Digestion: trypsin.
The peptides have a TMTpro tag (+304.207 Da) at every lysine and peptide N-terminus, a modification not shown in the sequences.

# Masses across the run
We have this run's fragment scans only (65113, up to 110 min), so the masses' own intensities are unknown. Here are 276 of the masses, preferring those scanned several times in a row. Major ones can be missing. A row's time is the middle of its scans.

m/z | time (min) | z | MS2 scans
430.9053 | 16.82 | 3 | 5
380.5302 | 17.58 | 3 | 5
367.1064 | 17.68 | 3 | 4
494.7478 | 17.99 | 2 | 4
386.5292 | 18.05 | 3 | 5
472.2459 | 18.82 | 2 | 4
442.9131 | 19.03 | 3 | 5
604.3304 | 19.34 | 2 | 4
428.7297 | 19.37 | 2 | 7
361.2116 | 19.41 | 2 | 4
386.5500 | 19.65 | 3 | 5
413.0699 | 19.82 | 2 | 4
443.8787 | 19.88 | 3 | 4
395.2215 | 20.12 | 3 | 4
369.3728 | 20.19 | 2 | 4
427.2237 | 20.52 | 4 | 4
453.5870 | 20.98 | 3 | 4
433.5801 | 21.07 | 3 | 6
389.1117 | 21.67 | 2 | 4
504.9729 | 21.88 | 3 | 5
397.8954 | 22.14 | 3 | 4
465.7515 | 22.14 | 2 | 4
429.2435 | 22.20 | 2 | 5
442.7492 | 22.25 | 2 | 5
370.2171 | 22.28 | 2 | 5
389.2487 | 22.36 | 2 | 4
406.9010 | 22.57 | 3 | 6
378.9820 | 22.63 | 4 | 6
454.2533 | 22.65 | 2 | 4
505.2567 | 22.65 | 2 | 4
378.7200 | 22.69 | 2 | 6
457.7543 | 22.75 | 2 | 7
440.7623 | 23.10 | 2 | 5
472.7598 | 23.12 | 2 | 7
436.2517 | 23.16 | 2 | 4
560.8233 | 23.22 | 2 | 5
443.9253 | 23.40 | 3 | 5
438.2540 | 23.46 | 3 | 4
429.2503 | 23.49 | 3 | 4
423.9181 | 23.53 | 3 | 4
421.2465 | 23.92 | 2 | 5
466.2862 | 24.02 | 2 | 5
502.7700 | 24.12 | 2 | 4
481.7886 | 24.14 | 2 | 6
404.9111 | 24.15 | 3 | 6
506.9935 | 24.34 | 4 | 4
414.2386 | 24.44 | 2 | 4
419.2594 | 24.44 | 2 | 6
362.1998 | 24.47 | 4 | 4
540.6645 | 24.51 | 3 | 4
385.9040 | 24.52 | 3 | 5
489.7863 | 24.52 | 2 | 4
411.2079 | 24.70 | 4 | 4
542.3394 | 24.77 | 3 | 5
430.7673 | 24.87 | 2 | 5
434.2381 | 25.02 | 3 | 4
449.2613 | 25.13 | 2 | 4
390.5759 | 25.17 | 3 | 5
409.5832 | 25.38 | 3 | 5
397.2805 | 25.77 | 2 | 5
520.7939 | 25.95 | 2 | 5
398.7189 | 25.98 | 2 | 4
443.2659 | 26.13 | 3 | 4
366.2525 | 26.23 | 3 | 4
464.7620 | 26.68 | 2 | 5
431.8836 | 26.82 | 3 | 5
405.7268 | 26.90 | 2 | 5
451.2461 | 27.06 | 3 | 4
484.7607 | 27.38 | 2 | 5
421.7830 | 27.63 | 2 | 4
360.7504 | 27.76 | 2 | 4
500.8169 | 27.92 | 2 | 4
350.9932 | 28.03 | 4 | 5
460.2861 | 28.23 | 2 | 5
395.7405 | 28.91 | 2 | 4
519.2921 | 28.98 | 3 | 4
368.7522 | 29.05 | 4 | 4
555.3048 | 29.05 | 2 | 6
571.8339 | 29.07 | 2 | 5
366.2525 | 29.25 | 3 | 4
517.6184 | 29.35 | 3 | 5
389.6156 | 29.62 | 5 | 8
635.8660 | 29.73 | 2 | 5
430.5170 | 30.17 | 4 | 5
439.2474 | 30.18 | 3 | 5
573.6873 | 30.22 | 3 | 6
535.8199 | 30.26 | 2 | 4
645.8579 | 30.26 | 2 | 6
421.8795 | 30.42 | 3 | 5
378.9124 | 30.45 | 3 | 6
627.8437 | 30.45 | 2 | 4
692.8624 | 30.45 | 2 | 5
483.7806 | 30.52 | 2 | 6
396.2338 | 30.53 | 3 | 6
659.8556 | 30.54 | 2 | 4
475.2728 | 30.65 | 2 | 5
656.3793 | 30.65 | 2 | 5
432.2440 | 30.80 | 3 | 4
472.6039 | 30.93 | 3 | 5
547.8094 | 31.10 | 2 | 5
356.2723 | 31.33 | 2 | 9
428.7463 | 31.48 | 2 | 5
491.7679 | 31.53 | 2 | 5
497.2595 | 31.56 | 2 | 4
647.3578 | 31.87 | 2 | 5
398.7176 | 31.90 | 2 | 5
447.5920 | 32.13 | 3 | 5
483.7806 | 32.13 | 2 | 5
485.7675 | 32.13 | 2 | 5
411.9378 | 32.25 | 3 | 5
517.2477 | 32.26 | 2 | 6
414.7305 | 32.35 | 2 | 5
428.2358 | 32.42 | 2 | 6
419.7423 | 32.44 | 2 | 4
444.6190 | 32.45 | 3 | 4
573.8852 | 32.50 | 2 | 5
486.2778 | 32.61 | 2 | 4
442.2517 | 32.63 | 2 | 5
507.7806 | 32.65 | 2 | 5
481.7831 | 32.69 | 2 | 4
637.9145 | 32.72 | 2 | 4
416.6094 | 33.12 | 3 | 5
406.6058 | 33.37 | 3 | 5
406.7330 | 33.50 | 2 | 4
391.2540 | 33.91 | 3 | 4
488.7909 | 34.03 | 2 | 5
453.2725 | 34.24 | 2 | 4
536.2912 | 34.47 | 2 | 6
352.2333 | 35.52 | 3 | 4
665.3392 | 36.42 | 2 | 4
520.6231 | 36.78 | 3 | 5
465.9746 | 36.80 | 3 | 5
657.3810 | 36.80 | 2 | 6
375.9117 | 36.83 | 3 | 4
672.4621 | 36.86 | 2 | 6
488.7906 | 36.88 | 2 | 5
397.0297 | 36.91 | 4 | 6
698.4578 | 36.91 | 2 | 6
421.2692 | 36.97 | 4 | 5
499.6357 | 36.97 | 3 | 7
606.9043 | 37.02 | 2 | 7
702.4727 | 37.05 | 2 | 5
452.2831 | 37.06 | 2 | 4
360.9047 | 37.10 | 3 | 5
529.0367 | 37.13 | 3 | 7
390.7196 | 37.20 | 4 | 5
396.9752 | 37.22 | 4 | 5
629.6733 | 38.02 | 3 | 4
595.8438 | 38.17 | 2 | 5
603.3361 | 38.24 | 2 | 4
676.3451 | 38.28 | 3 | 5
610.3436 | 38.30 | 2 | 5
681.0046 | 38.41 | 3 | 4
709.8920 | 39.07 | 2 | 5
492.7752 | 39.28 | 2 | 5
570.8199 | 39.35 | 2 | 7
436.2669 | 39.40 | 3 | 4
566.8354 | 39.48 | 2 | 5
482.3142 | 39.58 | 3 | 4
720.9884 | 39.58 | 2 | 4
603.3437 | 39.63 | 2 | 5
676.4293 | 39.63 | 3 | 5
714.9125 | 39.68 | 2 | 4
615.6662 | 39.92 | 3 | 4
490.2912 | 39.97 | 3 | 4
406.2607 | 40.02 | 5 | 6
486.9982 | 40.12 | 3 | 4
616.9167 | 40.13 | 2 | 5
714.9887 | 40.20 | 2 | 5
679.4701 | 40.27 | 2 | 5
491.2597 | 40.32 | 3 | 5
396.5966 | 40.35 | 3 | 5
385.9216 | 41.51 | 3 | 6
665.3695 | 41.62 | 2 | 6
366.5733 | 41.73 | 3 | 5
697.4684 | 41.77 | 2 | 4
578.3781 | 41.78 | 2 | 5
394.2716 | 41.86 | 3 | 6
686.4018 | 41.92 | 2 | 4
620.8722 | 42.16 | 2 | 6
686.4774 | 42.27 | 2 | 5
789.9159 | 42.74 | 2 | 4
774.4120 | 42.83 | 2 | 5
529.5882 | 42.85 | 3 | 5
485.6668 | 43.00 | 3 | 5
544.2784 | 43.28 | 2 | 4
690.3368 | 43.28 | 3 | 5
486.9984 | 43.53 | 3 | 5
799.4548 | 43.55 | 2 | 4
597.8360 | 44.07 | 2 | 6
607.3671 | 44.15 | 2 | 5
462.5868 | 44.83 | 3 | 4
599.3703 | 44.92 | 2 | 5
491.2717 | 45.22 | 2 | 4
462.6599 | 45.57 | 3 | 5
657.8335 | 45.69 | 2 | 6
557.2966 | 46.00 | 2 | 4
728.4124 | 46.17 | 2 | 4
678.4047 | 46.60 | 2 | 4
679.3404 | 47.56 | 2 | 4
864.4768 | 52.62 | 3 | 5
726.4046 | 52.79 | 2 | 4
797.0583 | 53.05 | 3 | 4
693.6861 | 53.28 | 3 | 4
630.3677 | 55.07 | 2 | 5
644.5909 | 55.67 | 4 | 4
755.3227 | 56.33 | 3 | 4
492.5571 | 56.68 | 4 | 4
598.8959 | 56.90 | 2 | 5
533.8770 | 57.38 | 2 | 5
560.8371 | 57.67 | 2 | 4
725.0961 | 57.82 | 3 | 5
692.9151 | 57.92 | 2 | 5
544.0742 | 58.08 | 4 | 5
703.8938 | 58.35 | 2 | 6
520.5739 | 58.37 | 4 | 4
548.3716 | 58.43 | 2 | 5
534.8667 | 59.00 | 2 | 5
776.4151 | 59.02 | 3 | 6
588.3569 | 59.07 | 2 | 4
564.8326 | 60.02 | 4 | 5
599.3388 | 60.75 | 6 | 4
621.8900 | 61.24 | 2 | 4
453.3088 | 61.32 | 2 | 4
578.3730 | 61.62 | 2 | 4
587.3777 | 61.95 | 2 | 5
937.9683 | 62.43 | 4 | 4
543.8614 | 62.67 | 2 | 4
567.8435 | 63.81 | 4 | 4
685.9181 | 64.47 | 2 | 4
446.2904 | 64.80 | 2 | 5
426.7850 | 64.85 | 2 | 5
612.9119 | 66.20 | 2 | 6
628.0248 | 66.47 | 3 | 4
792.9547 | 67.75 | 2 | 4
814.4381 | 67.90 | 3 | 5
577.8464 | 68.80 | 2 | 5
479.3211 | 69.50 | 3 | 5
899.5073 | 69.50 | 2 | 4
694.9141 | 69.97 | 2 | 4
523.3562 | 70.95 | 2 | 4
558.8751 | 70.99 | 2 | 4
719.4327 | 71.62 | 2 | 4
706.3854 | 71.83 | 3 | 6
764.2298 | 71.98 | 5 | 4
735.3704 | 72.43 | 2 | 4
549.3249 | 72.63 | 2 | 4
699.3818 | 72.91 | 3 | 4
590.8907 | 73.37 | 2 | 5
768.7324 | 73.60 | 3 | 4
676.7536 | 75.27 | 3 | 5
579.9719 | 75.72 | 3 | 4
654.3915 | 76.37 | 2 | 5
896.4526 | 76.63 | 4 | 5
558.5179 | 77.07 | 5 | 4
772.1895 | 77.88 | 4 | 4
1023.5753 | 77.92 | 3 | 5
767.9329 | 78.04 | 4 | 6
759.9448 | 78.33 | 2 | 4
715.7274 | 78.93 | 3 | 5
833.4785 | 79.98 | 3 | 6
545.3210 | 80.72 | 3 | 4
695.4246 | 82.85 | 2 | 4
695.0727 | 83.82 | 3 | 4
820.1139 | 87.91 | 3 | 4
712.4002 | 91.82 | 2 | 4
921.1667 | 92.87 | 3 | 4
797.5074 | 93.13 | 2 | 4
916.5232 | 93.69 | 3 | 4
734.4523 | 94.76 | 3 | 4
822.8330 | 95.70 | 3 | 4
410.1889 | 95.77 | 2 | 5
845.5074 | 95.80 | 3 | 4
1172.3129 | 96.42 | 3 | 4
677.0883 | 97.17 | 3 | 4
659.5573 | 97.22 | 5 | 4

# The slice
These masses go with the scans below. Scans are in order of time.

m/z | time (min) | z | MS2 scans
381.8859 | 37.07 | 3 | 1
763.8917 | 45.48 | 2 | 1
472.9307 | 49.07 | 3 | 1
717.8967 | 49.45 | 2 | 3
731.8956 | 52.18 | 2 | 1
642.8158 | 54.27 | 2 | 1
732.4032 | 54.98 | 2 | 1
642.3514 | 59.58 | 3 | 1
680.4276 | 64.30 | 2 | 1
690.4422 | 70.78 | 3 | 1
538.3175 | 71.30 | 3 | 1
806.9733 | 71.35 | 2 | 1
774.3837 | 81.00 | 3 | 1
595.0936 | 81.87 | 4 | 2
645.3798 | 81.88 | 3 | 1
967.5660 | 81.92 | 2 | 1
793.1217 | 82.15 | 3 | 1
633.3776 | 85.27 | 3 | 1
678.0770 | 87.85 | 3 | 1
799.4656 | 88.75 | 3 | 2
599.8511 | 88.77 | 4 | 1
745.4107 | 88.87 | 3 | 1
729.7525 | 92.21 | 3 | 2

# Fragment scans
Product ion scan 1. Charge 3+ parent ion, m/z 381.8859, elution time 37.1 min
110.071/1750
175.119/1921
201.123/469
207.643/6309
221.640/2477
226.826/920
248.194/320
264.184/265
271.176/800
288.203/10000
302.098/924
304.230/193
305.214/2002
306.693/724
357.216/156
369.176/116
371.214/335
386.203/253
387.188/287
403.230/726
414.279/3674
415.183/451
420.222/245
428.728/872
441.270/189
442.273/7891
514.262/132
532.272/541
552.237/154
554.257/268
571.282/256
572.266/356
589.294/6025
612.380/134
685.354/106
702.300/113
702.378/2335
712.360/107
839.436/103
First choice: HLGEDIR [0.99]
Assigned peaks:
288.20  y2+
442.27  b1+
589.29  y5+
414.28  a1+
221.64  b1++
702.38  y6+
305.21  cleaved tag
175.12  y1+
110.07  Imm-H
302.10  internal GED
428.73  b5++
271.18  y2-NH3+
403.23  y3+
306.69  b3++
532.27  y4+
415.18  internal LGED
572.27  y5-NH3+
371.21  b4++
571.28  y5-H2O+
386.20  y3-NH3+
612.38  b3+
514.26  y4-H2O+
685.35  y6-NH3+

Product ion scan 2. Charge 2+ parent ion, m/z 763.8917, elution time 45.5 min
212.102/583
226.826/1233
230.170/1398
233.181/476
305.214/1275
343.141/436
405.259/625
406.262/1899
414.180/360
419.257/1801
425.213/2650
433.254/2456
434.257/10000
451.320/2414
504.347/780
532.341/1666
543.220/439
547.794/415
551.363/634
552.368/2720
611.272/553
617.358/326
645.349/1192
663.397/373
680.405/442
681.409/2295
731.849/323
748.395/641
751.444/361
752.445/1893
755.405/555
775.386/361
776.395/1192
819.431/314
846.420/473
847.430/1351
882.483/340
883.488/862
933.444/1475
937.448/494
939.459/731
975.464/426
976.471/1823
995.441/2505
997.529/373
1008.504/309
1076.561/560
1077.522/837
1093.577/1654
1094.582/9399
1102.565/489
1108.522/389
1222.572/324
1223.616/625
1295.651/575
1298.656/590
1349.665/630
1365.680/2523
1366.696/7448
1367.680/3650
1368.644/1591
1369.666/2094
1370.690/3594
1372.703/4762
First choice: NIPSAEADSYR [0.90]
Assigned peaks:
425.21  y3+
995.44  y9+
419.26  b1+
532.34  b2+
305.21  cleaved tag
504.35  a2+
611.27  y5+
1102.57  b8+
1108.52  y10+
Another precursor seems to contribute: EPNMAETK/2 at m/z 764.42, with y1+ 451.32, y2+ 552.37, b3+ 645.35, y3+ 681.41, y4+ 752.45, b4+ 776.40, b5+ 847.43, y5+ 883.49, b6+ 976.47, y6+ 997.53, b7+ 1077.52, y7+ 1094.58

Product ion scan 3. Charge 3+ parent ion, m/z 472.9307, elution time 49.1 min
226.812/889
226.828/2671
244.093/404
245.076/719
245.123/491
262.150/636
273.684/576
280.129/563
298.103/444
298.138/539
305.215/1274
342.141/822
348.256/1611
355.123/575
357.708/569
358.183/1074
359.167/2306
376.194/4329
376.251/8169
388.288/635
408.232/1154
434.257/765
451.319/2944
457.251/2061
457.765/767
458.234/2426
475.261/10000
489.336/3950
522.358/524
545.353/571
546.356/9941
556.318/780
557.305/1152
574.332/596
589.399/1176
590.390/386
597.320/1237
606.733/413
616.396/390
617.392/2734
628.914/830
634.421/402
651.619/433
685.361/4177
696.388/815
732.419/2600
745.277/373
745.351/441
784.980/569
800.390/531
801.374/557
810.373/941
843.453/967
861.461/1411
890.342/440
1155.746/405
First choice: ALGADE[-18.0106]VVNSR [0.85]
Assigned peaks:
475.26  y4+
546.36  b3+
376.25  b1+
376.19  y3+
685.36  y6+
489.34  b2+
617.39  b4+
732.42  b5+
458.23  y4-NH3+
359.17  y3-NH3+
457.25  y4-H2O+
348.26  a1+
305.22  cleaved tag
589.40  a4+
557.31  y5-NH3+
358.18  y3-H2O+
843.45  b6+
556.32  y5-H2O+
262.15  y2+
574.33  y5+
355.12  internal GADE[-18.0106]
800.39  y7+
245.12  y2-NH3+
298.10  internal ADE[-18.0106]
244.09  internal GAD

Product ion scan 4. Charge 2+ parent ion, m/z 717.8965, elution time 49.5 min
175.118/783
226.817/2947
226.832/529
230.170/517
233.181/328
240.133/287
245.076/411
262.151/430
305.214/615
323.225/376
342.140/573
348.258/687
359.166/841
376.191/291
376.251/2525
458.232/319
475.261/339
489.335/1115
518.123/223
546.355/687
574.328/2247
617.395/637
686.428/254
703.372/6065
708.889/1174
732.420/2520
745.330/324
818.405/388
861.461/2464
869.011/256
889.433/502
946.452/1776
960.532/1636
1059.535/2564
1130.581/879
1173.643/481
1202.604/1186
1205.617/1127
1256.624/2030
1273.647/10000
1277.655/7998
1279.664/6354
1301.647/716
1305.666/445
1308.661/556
Relative to scan 3, this peptide measures about 18.01 Da heavier. Shared peaks include that scan's b2+, b3+, b4+, b5+, y2+, y3+, y4+ and y5+. Shifted by that mass: scan 3's b6+ to 861.46, y6+ to 703.37, y7+ to 818.41.
First choice: ALGADEVVNSR [0.99]
Assigned peaks:
703.37  y6+
1059.54  y10+
376.25  b1+
732.42  b5+
861.46  b6+
574.33  y5+
946.45  y9+
960.53  b7+
708.89  precursor-H2O++
489.34  b2+
359.17  y3-NH3+
175.12  y1+
348.26  a1+
546.36  b3+
617.40  b4+
305.21  cleaved tag
889.43  y8+
1173.64  b9+
262.15  y2+
245.08  internal DE
818.41  y7+
475.26  y4+
458.23  y4-NH3+
376.19  y3+

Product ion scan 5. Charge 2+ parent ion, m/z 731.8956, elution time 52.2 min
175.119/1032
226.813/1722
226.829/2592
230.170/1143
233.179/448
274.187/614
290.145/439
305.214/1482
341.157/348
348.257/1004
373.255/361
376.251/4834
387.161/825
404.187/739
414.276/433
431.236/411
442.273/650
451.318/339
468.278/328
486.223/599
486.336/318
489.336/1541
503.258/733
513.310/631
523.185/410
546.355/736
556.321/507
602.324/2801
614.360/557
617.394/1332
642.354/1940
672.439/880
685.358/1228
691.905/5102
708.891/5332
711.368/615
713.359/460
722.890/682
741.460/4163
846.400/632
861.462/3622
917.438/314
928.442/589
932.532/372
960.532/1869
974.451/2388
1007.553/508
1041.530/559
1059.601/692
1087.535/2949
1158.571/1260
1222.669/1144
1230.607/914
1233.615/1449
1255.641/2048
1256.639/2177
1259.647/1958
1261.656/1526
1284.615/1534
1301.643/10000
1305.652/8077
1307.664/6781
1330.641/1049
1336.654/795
Relative to scan 4, the neutral mass is about 28.00 Da heavier. Shared peaks include that scan's b1+, b2+, b3+, b4+, b6+, b7+ and y1+. Shifted by that mass: scan 4's y2+ to 290.15, y3+ to 404.19, y4+ to 503.26, y5+ to 602.32, y7+ to 846.40.
First choice: ALGADEVVNS[+27.9949]R [0.90]
Assigned peaks:
376.25  b1+
861.46  b6+
1087.54  y10+
602.32  y5+
974.45  y9+
960.53  b7+
489.34  b2+
305.21  cleaved tag
617.39  b4+
175.12  y1+
348.26  a1+
387.16  y3-NH3+
404.19  y3+
546.36  b3+
503.26  y4+
1059.60  b8+
722.89  precursor-H2O++
846.40  y7+
713.36  y6-H2O+
290.15  y2+
932.53  a7+
917.44  y8+

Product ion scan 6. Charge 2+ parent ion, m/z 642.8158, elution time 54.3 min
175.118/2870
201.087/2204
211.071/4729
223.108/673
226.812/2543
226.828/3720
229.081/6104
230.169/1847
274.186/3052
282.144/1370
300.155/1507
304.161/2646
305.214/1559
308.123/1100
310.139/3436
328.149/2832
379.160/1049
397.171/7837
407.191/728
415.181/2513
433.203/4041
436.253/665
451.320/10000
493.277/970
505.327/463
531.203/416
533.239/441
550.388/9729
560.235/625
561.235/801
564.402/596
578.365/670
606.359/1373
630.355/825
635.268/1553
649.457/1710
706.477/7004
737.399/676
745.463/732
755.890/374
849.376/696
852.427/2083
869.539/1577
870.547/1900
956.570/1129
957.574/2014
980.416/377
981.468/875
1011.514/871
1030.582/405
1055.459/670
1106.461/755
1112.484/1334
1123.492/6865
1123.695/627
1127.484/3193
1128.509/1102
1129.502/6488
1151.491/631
First choice: MGIMDEER [0.90]
Assigned peaks:
433.20  y3+
175.12  y1+
304.16  y2+
852.43  b5+
305.21  cleaved tag
606.36  b3+
493.28  b2+
981.47  b6+
849.38  y7+
737.40  b4+
578.37  a3+
436.25  b1+
531.20  y4-NH3+

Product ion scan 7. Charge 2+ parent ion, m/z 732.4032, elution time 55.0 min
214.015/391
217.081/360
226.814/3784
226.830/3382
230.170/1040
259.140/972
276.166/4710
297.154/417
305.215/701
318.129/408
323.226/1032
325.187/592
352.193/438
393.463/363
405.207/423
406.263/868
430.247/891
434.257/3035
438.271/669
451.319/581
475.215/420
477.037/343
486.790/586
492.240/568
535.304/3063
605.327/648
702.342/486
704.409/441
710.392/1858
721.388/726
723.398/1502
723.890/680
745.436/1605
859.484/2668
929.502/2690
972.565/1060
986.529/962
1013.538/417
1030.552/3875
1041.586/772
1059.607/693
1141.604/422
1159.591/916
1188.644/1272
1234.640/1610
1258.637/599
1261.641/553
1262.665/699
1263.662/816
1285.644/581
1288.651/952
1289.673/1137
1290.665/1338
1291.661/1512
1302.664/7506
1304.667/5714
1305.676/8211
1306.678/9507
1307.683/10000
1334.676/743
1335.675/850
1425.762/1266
First choice: ETPLNLSETR [0.99]
Assigned peaks:
276.17  y2+
1030.55  y9+
535.30  b2+
434.26  b1+
929.50  y8+
859.48  b5+
745.44  b4+
723.40  precursor-H2O++
1188.64  b8+
1289.67  b9+
972.57  b6+
259.14  y2-NH3+
406.26  a1+
1041.59  b7-H2O+
305.22  cleaved tag
1059.61  b7+
723.89  precursor-NH3++
438.27  internal PLNL
605.33  y5+
325.19  internal PLN
492.24  y4+
702.34  y6-NH3+
405.21  y3+
475.22  y4-NH3+
1013.54  y9-NH3+
318.13  internal SET

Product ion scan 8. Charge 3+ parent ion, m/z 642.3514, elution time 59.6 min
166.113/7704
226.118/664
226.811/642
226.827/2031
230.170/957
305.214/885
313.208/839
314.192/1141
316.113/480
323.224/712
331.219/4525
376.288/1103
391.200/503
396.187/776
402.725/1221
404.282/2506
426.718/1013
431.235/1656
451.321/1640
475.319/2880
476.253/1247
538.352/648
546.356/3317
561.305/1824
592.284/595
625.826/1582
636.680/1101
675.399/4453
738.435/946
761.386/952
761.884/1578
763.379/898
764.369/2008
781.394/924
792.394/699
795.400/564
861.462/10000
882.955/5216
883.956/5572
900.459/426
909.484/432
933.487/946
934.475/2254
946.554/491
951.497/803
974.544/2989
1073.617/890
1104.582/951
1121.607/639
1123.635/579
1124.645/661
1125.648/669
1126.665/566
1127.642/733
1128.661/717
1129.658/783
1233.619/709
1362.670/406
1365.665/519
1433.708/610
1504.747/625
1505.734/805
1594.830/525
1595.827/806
First choice: VAAEEGIVATAYDRR [0.99]
Assigned peaks:
861.46  b6+
166.11  y2++
331.22  y2+
675.40  b4+
546.36  b3+
974.54  b7+
475.32  b2+
404.28  b1+
934.48  y8-NH3+
764.37  y6-NH3+
561.31  y10++
625.83  y11++
761.88  y14++ 13C
476.25  y8++
314.19  y2-NH3+
376.29  a1+
636.68  precursor-NH3+++
426.72  y7++
761.39  y14++
1104.58  y10-NH3+
933.49  y8-H2O+
781.39  y6+
763.38  y6-H2O+
1073.62  b8+
305.21  cleaved tag
313.21  y2-H2O+
1595.83  b13+ 13C
951.50  y8+
1233.62  y11-NH3+
1121.61  y10+
1504.75  y14-NH3+
1433.71  y13-NH3+
592.28  y4-NH3+
1594.83  b13+
391.20  y6++
946.55  a7+
316.11  internal EEG
1362.67  y12-NH3+

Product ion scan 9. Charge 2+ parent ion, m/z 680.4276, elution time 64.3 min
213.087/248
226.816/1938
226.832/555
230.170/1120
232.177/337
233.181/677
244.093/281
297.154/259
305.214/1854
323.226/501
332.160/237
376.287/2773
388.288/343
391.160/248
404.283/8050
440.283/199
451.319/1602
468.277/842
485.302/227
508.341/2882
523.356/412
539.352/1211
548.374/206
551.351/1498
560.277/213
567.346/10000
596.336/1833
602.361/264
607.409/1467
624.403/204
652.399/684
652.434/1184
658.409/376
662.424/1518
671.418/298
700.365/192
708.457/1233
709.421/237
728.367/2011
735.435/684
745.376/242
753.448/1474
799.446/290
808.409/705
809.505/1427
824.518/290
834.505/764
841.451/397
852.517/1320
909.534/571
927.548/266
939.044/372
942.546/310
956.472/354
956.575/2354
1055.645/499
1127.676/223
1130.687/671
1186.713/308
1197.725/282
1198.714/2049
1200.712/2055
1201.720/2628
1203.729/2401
First choice: VFTTVGK [0.99]
Assigned peaks:
404.28  b1+
508.34  y2+
376.29  a1+
956.58  y6+
305.21  cleaved tag
451.32  y1+
551.35  b2+
753.45  b4+
607.41  y3+
809.51  y5+
852.52  b5+
708.46  y4+
834.51  b5-H2O+
652.40  b3+
735.44  b4-H2O+
909.53  b6+
523.36  a2+
671.42  precursor-H2O++
824.52  a5+
624.40  a3+

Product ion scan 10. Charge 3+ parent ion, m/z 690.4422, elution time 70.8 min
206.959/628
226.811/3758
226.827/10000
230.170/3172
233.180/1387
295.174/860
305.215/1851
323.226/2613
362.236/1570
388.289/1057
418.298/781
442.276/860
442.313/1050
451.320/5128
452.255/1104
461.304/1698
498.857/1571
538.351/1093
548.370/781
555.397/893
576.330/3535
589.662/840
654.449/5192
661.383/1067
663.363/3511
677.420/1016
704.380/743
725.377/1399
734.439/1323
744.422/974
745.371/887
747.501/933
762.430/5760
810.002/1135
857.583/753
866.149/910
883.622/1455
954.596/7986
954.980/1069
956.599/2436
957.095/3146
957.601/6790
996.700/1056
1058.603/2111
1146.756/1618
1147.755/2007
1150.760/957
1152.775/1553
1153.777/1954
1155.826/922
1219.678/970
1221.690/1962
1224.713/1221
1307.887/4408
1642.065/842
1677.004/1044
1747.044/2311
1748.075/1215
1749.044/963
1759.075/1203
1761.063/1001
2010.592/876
First choice: GVDSVPTLLKK [0.99]
Assigned peaks:
762.43  b5+
654.45  y6++
451.32  y1+
1307.89  y6+
576.33  b3+
663.36  b4+
305.22  cleaved tag
461.30  b2+
498.86  y3++
362.24  b1+
883.62  y2+
734.44  a5+
810.00  b10++
996.70  y3+
442.31  y2++
744.42  b5-H2O+
747.50  y8++
555.40  y4++
857.58  internal PTLLK

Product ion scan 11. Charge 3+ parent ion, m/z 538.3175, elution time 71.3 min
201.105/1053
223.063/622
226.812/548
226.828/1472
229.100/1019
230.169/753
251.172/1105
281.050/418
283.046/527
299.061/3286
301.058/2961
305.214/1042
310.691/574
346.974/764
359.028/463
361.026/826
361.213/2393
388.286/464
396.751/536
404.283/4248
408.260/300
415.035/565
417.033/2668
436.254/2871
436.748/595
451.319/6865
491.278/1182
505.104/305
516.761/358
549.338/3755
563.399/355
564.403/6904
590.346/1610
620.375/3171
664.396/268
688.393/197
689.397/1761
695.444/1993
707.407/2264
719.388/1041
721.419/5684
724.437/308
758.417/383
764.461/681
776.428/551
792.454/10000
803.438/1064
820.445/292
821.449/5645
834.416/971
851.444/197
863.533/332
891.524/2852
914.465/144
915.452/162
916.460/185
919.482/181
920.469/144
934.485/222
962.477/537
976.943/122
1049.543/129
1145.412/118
First choice: MLASNPMIK [0.99]
Assigned peaks:
564.40  y2+
451.32  y1+
821.45  b5+
549.34  b2+
620.38  b3+
436.25  b1+
707.41  b4+
695.44  y3+
689.40  b4-H2O+
803.44  b5-H2O+
305.21  cleaved tag
396.75  y4++
408.26  a1+
1049.54  b7+

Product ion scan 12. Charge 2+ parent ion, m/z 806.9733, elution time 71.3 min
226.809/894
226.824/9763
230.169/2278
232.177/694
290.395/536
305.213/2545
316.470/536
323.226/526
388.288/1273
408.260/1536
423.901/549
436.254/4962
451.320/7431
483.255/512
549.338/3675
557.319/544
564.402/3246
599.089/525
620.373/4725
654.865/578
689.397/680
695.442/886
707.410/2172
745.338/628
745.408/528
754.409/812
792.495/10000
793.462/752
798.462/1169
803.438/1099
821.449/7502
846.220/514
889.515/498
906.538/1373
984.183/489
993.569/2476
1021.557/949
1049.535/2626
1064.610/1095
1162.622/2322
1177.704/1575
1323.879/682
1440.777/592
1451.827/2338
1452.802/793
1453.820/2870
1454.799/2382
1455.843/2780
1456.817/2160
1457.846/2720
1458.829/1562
The same neutral mass as scan 11, at another charge and at about the same time. Shared peaks include that scan's b2+, b3+, b4+, b5+, b7+, y1+, y2+ and y3+.
First choice: MLASNPMIK [0.99]
Assigned peaks:
792.50  y4+
821.45  b5+
451.32  y1+
436.25  b1+
620.37  b3+
549.34  b2+
564.40  y2+
1049.54  b7+
305.21  cleaved tag
993.57  y6+
1162.62  b8+
707.41  b4+
408.26  a1+
906.54  y5+
798.46  precursor-NH3++
803.44  b5-H2O+
1064.61  y7+
695.44  y3+
689.40  b4-H2O+
889.52  y5-NH3+

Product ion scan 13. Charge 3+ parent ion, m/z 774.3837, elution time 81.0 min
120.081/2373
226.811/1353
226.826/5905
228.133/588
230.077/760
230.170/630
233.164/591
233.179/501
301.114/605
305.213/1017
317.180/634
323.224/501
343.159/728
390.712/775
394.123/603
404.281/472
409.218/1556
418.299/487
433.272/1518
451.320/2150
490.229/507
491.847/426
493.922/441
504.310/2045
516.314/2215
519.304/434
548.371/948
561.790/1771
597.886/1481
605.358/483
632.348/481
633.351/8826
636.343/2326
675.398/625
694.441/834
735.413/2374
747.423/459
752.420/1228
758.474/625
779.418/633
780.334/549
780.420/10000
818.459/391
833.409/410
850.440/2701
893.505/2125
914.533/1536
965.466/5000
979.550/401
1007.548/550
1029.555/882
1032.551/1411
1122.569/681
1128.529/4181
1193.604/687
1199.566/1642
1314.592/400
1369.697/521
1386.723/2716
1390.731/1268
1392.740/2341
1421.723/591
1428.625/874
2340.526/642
First choice: QAEFLNDAYDDVNLYAR [0.99]
Assigned peaks:
780.42  b4+
633.35  b3+
965.47  y8+
1128.53  y9+
850.44  y7+
735.41  y6+
120.08  Imm-F
636.34  y5+
893.51  b5+
504.31  b2+
1199.57  y10+
409.22  y3+
433.27  b1+
752.42  a4+
305.21  cleaved tag
1428.63  y12+
230.08  internal ND
343.16  internal LND
1193.60  b8+
1122.57  b7+
301.11  internal NDA
394.12  internal YDD
228.13  internal LN
1007.55  b6+
490.23  internal FLND
605.36  a3+
833.41  y7-NH3+
979.55  a6+
1314.59  y11+
Another precursor seems to contribute: VDDLAVDLVER/2 at m/z 774.43, with y4+ 516.31, b4+ 747.42, b5+ 818.46, y8+ 914.53, y9+ 1029.56, b7+ 1032.55

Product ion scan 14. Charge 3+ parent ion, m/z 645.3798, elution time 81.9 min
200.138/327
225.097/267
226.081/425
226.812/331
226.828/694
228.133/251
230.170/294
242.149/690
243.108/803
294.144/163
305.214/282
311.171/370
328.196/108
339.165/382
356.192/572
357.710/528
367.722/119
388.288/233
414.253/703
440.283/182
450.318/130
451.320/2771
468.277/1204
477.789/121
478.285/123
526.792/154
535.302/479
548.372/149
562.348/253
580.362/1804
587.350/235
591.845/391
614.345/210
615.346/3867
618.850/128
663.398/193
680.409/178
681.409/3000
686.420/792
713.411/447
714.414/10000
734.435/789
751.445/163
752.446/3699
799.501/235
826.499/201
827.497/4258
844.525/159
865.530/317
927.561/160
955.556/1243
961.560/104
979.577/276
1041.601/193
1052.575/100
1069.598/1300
First choice: YFVIQNIATEK [0.99]
Assigned peaks:
714.41  b3+
827.50  b4+
615.35  b2+
752.45  y4+
681.41  y3+
451.32  y1+
580.36  y2+
1069.60  b6+
955.56  b5+
468.28  b1+
243.11  internal QN
686.42  a3+
734.44  y4-H2O+
242.15  internal IQ
356.19  internal IQN
200.14  internal NI-CO
865.53  y5+
305.21  cleaved tag
979.58  y6+
562.35  y2-H2O+
228.13  internal NI
587.35  a2+
799.50  a4+
663.40  y3-H2O+
1041.60  a6+
440.28  a1+
927.56  a5+
367.72  y4-H2O++
961.56  y6-H2O+
1052.58  b6-NH3+

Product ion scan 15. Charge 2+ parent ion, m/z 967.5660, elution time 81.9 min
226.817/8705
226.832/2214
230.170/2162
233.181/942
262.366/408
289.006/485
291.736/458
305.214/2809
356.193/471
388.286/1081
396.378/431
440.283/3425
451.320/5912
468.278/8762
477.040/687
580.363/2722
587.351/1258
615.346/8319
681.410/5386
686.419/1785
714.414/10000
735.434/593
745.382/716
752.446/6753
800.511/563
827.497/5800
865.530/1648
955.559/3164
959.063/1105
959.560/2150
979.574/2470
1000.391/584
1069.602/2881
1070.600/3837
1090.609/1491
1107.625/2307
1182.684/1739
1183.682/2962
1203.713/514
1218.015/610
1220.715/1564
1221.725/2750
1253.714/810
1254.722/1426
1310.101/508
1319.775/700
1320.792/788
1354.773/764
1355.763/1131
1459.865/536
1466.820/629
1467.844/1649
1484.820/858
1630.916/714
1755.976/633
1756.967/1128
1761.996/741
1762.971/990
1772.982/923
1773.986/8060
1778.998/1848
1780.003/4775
The same neutral mass as scan 14, in a different charge state and at about the same time. Recurring here: that scan's b5+, b6+, y1+, y2+, y3+, y4+, y5+ and y6+.
First choice: YFVIQNIATEK [0.99]
Assigned peaks:
714.41  b3+
468.28  b1+
615.35  b2+
752.45  y4+
451.32  y1+
827.50  b4+
681.41  y3+
1070.60  b6+ 13C
440.28  a1+
955.56  b5+
1069.60  b6+
305.21  cleaved tag
580.36  y2+
979.57  y6+
1107.63  y7+
686.42  a3+
1182.68  b7+
865.53  y5+
1220.72  y8+
1090.61  y7-NH3+
587.35  a2+
1253.71  b8+
1354.77  b9+
1319.78  y9+
356.19  internal IQN

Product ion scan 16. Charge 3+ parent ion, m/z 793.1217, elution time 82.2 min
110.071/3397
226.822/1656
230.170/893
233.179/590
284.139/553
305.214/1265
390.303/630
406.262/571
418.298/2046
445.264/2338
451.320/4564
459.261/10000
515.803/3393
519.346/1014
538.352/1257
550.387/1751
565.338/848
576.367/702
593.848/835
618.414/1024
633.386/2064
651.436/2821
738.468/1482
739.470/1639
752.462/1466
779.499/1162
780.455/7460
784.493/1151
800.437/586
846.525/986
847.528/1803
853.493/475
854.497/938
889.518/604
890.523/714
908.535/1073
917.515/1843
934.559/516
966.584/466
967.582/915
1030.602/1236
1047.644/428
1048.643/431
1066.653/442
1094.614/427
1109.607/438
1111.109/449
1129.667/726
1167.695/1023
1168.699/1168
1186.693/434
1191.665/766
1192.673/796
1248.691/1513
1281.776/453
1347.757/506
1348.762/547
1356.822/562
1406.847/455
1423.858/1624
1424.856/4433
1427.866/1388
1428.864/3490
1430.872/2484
First choice: TVAGFHLVGPWEQTVK [0.99]
Assigned peaks:
459.26  b6++
780.46  b5+
451.32  y1+
110.07  Imm-H
515.80  b7++
651.44  y3+
633.39  b4+
917.52  b6+
550.39  y2+
1248.69  y8+
752.46  a5+
305.21  cleaved tag
1030.60  b7+
779.50  y4+
908.54  y5+
565.34  b8++
593.85  b9++
1192.67  y7+ 13C
1191.67  y7+
1129.67  b8+
890.52  y5-H2O+
576.37  b3+
889.52  a6+
406.26  b1+
284.14  internal PW
1348.76  y9+ 13C
1347.76  y9+
1186.69  b9+
1094.61  y6+
Another precursor seems to contribute: LTVLDSLSK/2 at m/z 792.50, with b2+ 519.35, y2+ 538.35, b3+ 618.41, y4+ 738.47, b5+ 846.53, y5+ 853.49, y6+ 966.58

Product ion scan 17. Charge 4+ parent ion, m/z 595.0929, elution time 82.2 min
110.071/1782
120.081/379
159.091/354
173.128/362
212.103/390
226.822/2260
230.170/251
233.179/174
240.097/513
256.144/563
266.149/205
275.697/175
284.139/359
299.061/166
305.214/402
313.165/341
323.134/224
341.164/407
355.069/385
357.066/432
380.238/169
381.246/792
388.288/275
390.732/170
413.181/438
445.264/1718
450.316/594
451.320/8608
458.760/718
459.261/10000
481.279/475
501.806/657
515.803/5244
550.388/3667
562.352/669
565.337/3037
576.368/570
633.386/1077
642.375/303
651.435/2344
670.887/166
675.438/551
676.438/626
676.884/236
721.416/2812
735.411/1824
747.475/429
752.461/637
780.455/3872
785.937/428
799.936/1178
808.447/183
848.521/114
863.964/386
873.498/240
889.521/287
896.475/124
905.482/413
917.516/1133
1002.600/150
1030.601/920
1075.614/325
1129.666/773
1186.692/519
Same neutral mass as scan 16, in a different charge state and at about the same time. The peaks in common include scan 16's b7+, b7++, b8+, b8++, b9+, y1+, y2+ and y3+.
First choice: TVAGFHLVGPWEQTVK [0.99]
Assigned peaks:
459.26  b6++
451.32  y1+
515.80  b7++
780.46  b5+
550.39  y2+
565.34  b8++
651.44  y3+
735.41  b11++
110.07  Imm-H
799.94  b12++
917.52  b6+
633.39  b4+
1030.60  b7+
381.25  y4-H2O++
1129.67  b8+
752.46  a5+
576.37  b3+
256.14  internal PW-CO
1186.69  b9+
413.18  internal PWE
905.48  b14-H2O++
305.21  cleaved tag
863.96  b13++
120.08  Imm-F
284.14  internal PW
159.09  Imm-W
642.38  b10++
889.52  a6+
275.70  y2++
1002.60  a7+

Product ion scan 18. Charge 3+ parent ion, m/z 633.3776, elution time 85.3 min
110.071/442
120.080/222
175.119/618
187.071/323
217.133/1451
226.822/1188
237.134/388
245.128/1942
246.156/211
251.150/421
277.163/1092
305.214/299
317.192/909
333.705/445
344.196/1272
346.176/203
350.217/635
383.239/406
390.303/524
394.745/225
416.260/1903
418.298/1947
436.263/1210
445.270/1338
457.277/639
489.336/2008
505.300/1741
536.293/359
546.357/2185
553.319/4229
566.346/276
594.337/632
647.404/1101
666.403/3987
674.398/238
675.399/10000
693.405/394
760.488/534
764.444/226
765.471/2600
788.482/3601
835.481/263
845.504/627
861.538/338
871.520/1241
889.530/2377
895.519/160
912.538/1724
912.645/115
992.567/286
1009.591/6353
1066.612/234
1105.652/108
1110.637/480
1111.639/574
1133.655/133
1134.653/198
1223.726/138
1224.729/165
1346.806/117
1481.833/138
First choice: LAGELTPFVLHVAAR [0.99]
Assigned peaks:
675.40  b4+
1009.59  y9+
553.32  y5+
666.40  y6+
788.48  b5+
765.47  y7+
889.53  b6+
546.36  b3+
489.34  b2+
418.30  b1+
245.13  internal PF
416.26  y4+
505.30  y9++
912.54  y8+
217.13  internal PF-CO
344.20  internal PFV
871.52  b6-H2O+
647.40  a4+
277.16  y5++
317.19  y3+
457.28  internal PFVL
350.22  internal VLH
594.34  internal PFVLH
175.12  y1+
1111.64  y10+ 13C
760.49  a5+
390.30  a1+
1110.64  y10+
333.71  y6++
110.07  Imm-H
251.15  internal LH
383.24  y7++
693.41  internal PFVLHV
237.13  internal HV
536.29  y5-NH3+
861.54  a6+
187.07  internal GE
305.21  cleaved tag
992.57  y9-NH3+
120.08  Imm-F
246.16  y2+
346.18  internal TPF
1224.73  y11+ 13C
895.52  y8-NH3+
1223.73  y11+
1133.66  b8+
1105.65  a8+

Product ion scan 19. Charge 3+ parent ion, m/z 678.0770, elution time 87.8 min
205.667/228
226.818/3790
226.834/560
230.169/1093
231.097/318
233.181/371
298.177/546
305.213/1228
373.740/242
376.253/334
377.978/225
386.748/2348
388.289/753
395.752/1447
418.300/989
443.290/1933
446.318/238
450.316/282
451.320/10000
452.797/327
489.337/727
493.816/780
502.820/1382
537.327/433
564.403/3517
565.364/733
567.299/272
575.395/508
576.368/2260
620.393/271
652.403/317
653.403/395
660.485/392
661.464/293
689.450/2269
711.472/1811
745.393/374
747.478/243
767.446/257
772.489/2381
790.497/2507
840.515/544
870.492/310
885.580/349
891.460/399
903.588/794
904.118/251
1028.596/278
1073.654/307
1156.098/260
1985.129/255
First choice: IASITLTSTEFLK [0.99]
Assigned peaks:
451.32  y1+
564.40  y2+
790.50  b5+
772.49  b5-H2O+
689.45  b4+
576.37  b3+
711.47  y3+
305.21  cleaved tag
418.30  b1+
903.59  b6+
489.34  b2+
840.52  y4+
885.58  b6-H2O+
231.10  internal TE
1073.65  b8-H2O+
1028.60  y6+

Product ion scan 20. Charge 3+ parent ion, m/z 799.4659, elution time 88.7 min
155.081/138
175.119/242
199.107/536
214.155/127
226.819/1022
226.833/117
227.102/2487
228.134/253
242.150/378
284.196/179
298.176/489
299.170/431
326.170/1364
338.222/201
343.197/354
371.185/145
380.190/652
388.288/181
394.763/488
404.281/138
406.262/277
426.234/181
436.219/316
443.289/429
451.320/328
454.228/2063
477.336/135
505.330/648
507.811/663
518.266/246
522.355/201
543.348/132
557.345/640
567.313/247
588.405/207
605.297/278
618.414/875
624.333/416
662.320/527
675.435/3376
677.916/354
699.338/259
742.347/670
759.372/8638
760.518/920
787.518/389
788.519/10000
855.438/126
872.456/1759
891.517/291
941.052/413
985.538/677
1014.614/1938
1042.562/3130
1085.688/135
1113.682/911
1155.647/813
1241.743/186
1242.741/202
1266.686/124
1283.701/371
First choice: TVLGLPEVQLGLLPGSGGTQR [0.99]
Assigned peaks:
788.52  b5+
759.37  y8+
675.44  b4+
1042.56  y11+
227.10  internal PE
454.23  internal PEVQ
1014.61  b7+
872.46  y9+
326.17  internal PEV
760.52  a5+
1113.68  b8+
618.41  b3+
1155.65  y12+
985.54  y10+
742.35  y8-NH3+
380.19  y8++
505.33  b2+
199.11  internal PE-CO
662.32  y7+
299.17  internal QLG
624.33  internal PEVQLG
242.15  internal QL
1283.70  y13+
605.30  y6+
406.26  b1+
228.13  internal VQ
567.31  internal PEVQL
518.27  y5+
175.12  y1+
1242.74  b9+ 13C
1241.74  b9+
284.20  internal LGL
371.19  y8-H2O++
155.08  internal PG
477.34  a2+
1085.69  a8+
214.16  internal QL-CO
855.44  y9-NH3+
1266.69  y13-NH3+

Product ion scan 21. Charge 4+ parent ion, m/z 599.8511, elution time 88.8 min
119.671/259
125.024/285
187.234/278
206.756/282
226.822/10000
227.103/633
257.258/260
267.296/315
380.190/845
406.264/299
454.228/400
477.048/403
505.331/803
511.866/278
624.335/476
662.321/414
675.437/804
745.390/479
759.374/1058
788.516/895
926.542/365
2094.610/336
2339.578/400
The same neutral mass as scan 20, at another charge and at about the same time. The peaks in common include that scan's b1+, b2+, b4+, b5+, y7+, y8+ and y8++.
First choice: TVLGLPEVQLGLLPGSGGTQR [0.90]
Assigned peaks:
759.37  y8+
788.52  b5+
380.19  y8++
675.44  b4+
505.33  b2+
624.34  internal PEVQLG
662.32  y7+
454.23  internal PEVQ
406.26  b1+

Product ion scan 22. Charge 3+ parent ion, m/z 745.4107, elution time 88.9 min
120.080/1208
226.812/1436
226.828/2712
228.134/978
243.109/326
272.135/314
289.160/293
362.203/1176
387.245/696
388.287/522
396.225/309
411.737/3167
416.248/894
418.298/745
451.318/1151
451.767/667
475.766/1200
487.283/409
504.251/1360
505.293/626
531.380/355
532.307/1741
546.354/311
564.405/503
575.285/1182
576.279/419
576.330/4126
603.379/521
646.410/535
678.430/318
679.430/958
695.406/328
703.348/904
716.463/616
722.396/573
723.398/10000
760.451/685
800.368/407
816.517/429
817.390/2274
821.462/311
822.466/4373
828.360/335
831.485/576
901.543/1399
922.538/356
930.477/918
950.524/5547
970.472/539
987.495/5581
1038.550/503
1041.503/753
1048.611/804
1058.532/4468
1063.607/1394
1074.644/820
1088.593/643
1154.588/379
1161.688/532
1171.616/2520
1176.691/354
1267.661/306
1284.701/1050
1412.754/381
First choice: EAAFVQIIAGINQASQNR [0.99]
Assigned peaks:
723.40  b4+
987.50  y9+
950.52  b6+
1058.53  y10+
822.47  b5+
576.33  b3+
1171.62  y11+
817.39  y7+
1063.61  b7+
504.25  y4+
120.08  Imm-F
575.29  y5+
1284.70  y12+
228.13  internal VQ
930.48  y8+
703.35  y6+
1041.50  y10-NH3+
505.29  b2+
970.47  y9-NH3+
487.28  b2-H2O+
800.37  y7-NH3+
1412.75  y13+
1154.59  y11-NH3+
1176.69  b8+
695.41  a4+
243.11  internal NQ
272.14  y2-NH3+
1267.66  y12-NH3+
289.16  y2+
Another precursor seems to contribute: IQGIGAGFIPANLDLK/3 at m/z 745.78, with y1+ 451.32, b2+ 546.35, y2+ 564.41, b3+ 603.38, y3+ 679.43, b4+ 716.46, b7+ 901.54, b8+ 1048.61, y7+ 1074.64, b9+ 1161.69

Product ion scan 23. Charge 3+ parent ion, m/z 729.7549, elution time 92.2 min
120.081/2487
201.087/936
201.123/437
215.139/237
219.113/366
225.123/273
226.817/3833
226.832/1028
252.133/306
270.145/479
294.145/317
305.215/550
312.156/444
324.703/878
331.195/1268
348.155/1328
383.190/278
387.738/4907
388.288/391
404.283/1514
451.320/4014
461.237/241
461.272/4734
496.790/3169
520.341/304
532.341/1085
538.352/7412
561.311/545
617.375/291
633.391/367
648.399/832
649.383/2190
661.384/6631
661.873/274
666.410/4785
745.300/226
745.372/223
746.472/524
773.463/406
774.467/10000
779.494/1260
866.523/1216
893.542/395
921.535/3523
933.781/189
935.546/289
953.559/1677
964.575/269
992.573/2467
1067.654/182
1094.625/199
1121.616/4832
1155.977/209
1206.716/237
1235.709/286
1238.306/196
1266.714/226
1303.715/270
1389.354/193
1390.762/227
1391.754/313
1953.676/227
First choice: VQELFAEISSLQSK [0.99]
Assigned peaks:
774.47  b4+
538.35  y2+
661.38  b3+
1121.62  b7+
666.41  y3+
451.32  y1+
921.54  b5+
120.08  Imm-F
992.57  b6+
649.38  y3-NH3+
953.56  y6+
404.28  b1+
348.16  internal FAE
779.49  y4+
866.52  y5+
532.34  b2+
201.09  internal AE
324.70  y3-H2O++
648.40  y3-H2O+
305.22  cleaved tag
746.47  a4+
201.12  internal IS
893.54  a5+
633.39  a3+
219.11  internal FA
1391.75  b10-H2O+ 13C
520.34  y2-H2O+
935.55  y6-H2O+
1303.72  b9-H2O+
964.58  a6+
461.24  internal ELFA
1390.76  b10-H2O+
1266.71  y9+

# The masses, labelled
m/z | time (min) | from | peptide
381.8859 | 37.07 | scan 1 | HLGEDIR
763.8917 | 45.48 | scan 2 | NIPSAEADSYR
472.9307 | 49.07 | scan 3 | ALGADE[-18.0106]VVNSR
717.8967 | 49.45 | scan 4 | ALGADEVVNSR
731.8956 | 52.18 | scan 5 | ALGADEVVNS[+27.9949]R
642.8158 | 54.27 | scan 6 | MGIMDEER
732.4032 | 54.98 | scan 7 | ETPLNLSETR
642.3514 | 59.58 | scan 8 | VAAEEGIVATAYDRR
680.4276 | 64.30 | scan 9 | VFTTVGK
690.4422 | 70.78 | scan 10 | GVDSVPTLLKK
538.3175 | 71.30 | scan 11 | MLASNPMIK
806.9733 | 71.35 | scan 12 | MLASNPMIK
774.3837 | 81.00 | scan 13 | QAEFLNDAYDDVNLYAR
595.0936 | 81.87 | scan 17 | TVAGFHLVGPWEQTVK
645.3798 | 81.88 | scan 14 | YFVIQNIATEK
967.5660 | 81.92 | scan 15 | YFVIQNIATEK
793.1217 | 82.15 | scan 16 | TVAGFHLVGPWEQTVK
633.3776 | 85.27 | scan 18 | LAGELTPFVLHVAAR
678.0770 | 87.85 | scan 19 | IASITLTSTEFLK
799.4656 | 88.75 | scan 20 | TVLGLPEVQLGLLPGSGGTQR
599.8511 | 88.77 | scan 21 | TVLGLPEVQLGLLPGSGGTQR
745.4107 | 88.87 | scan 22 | EAAFVQIIAGINQASQNR
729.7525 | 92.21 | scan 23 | VQELFAEISSLQSK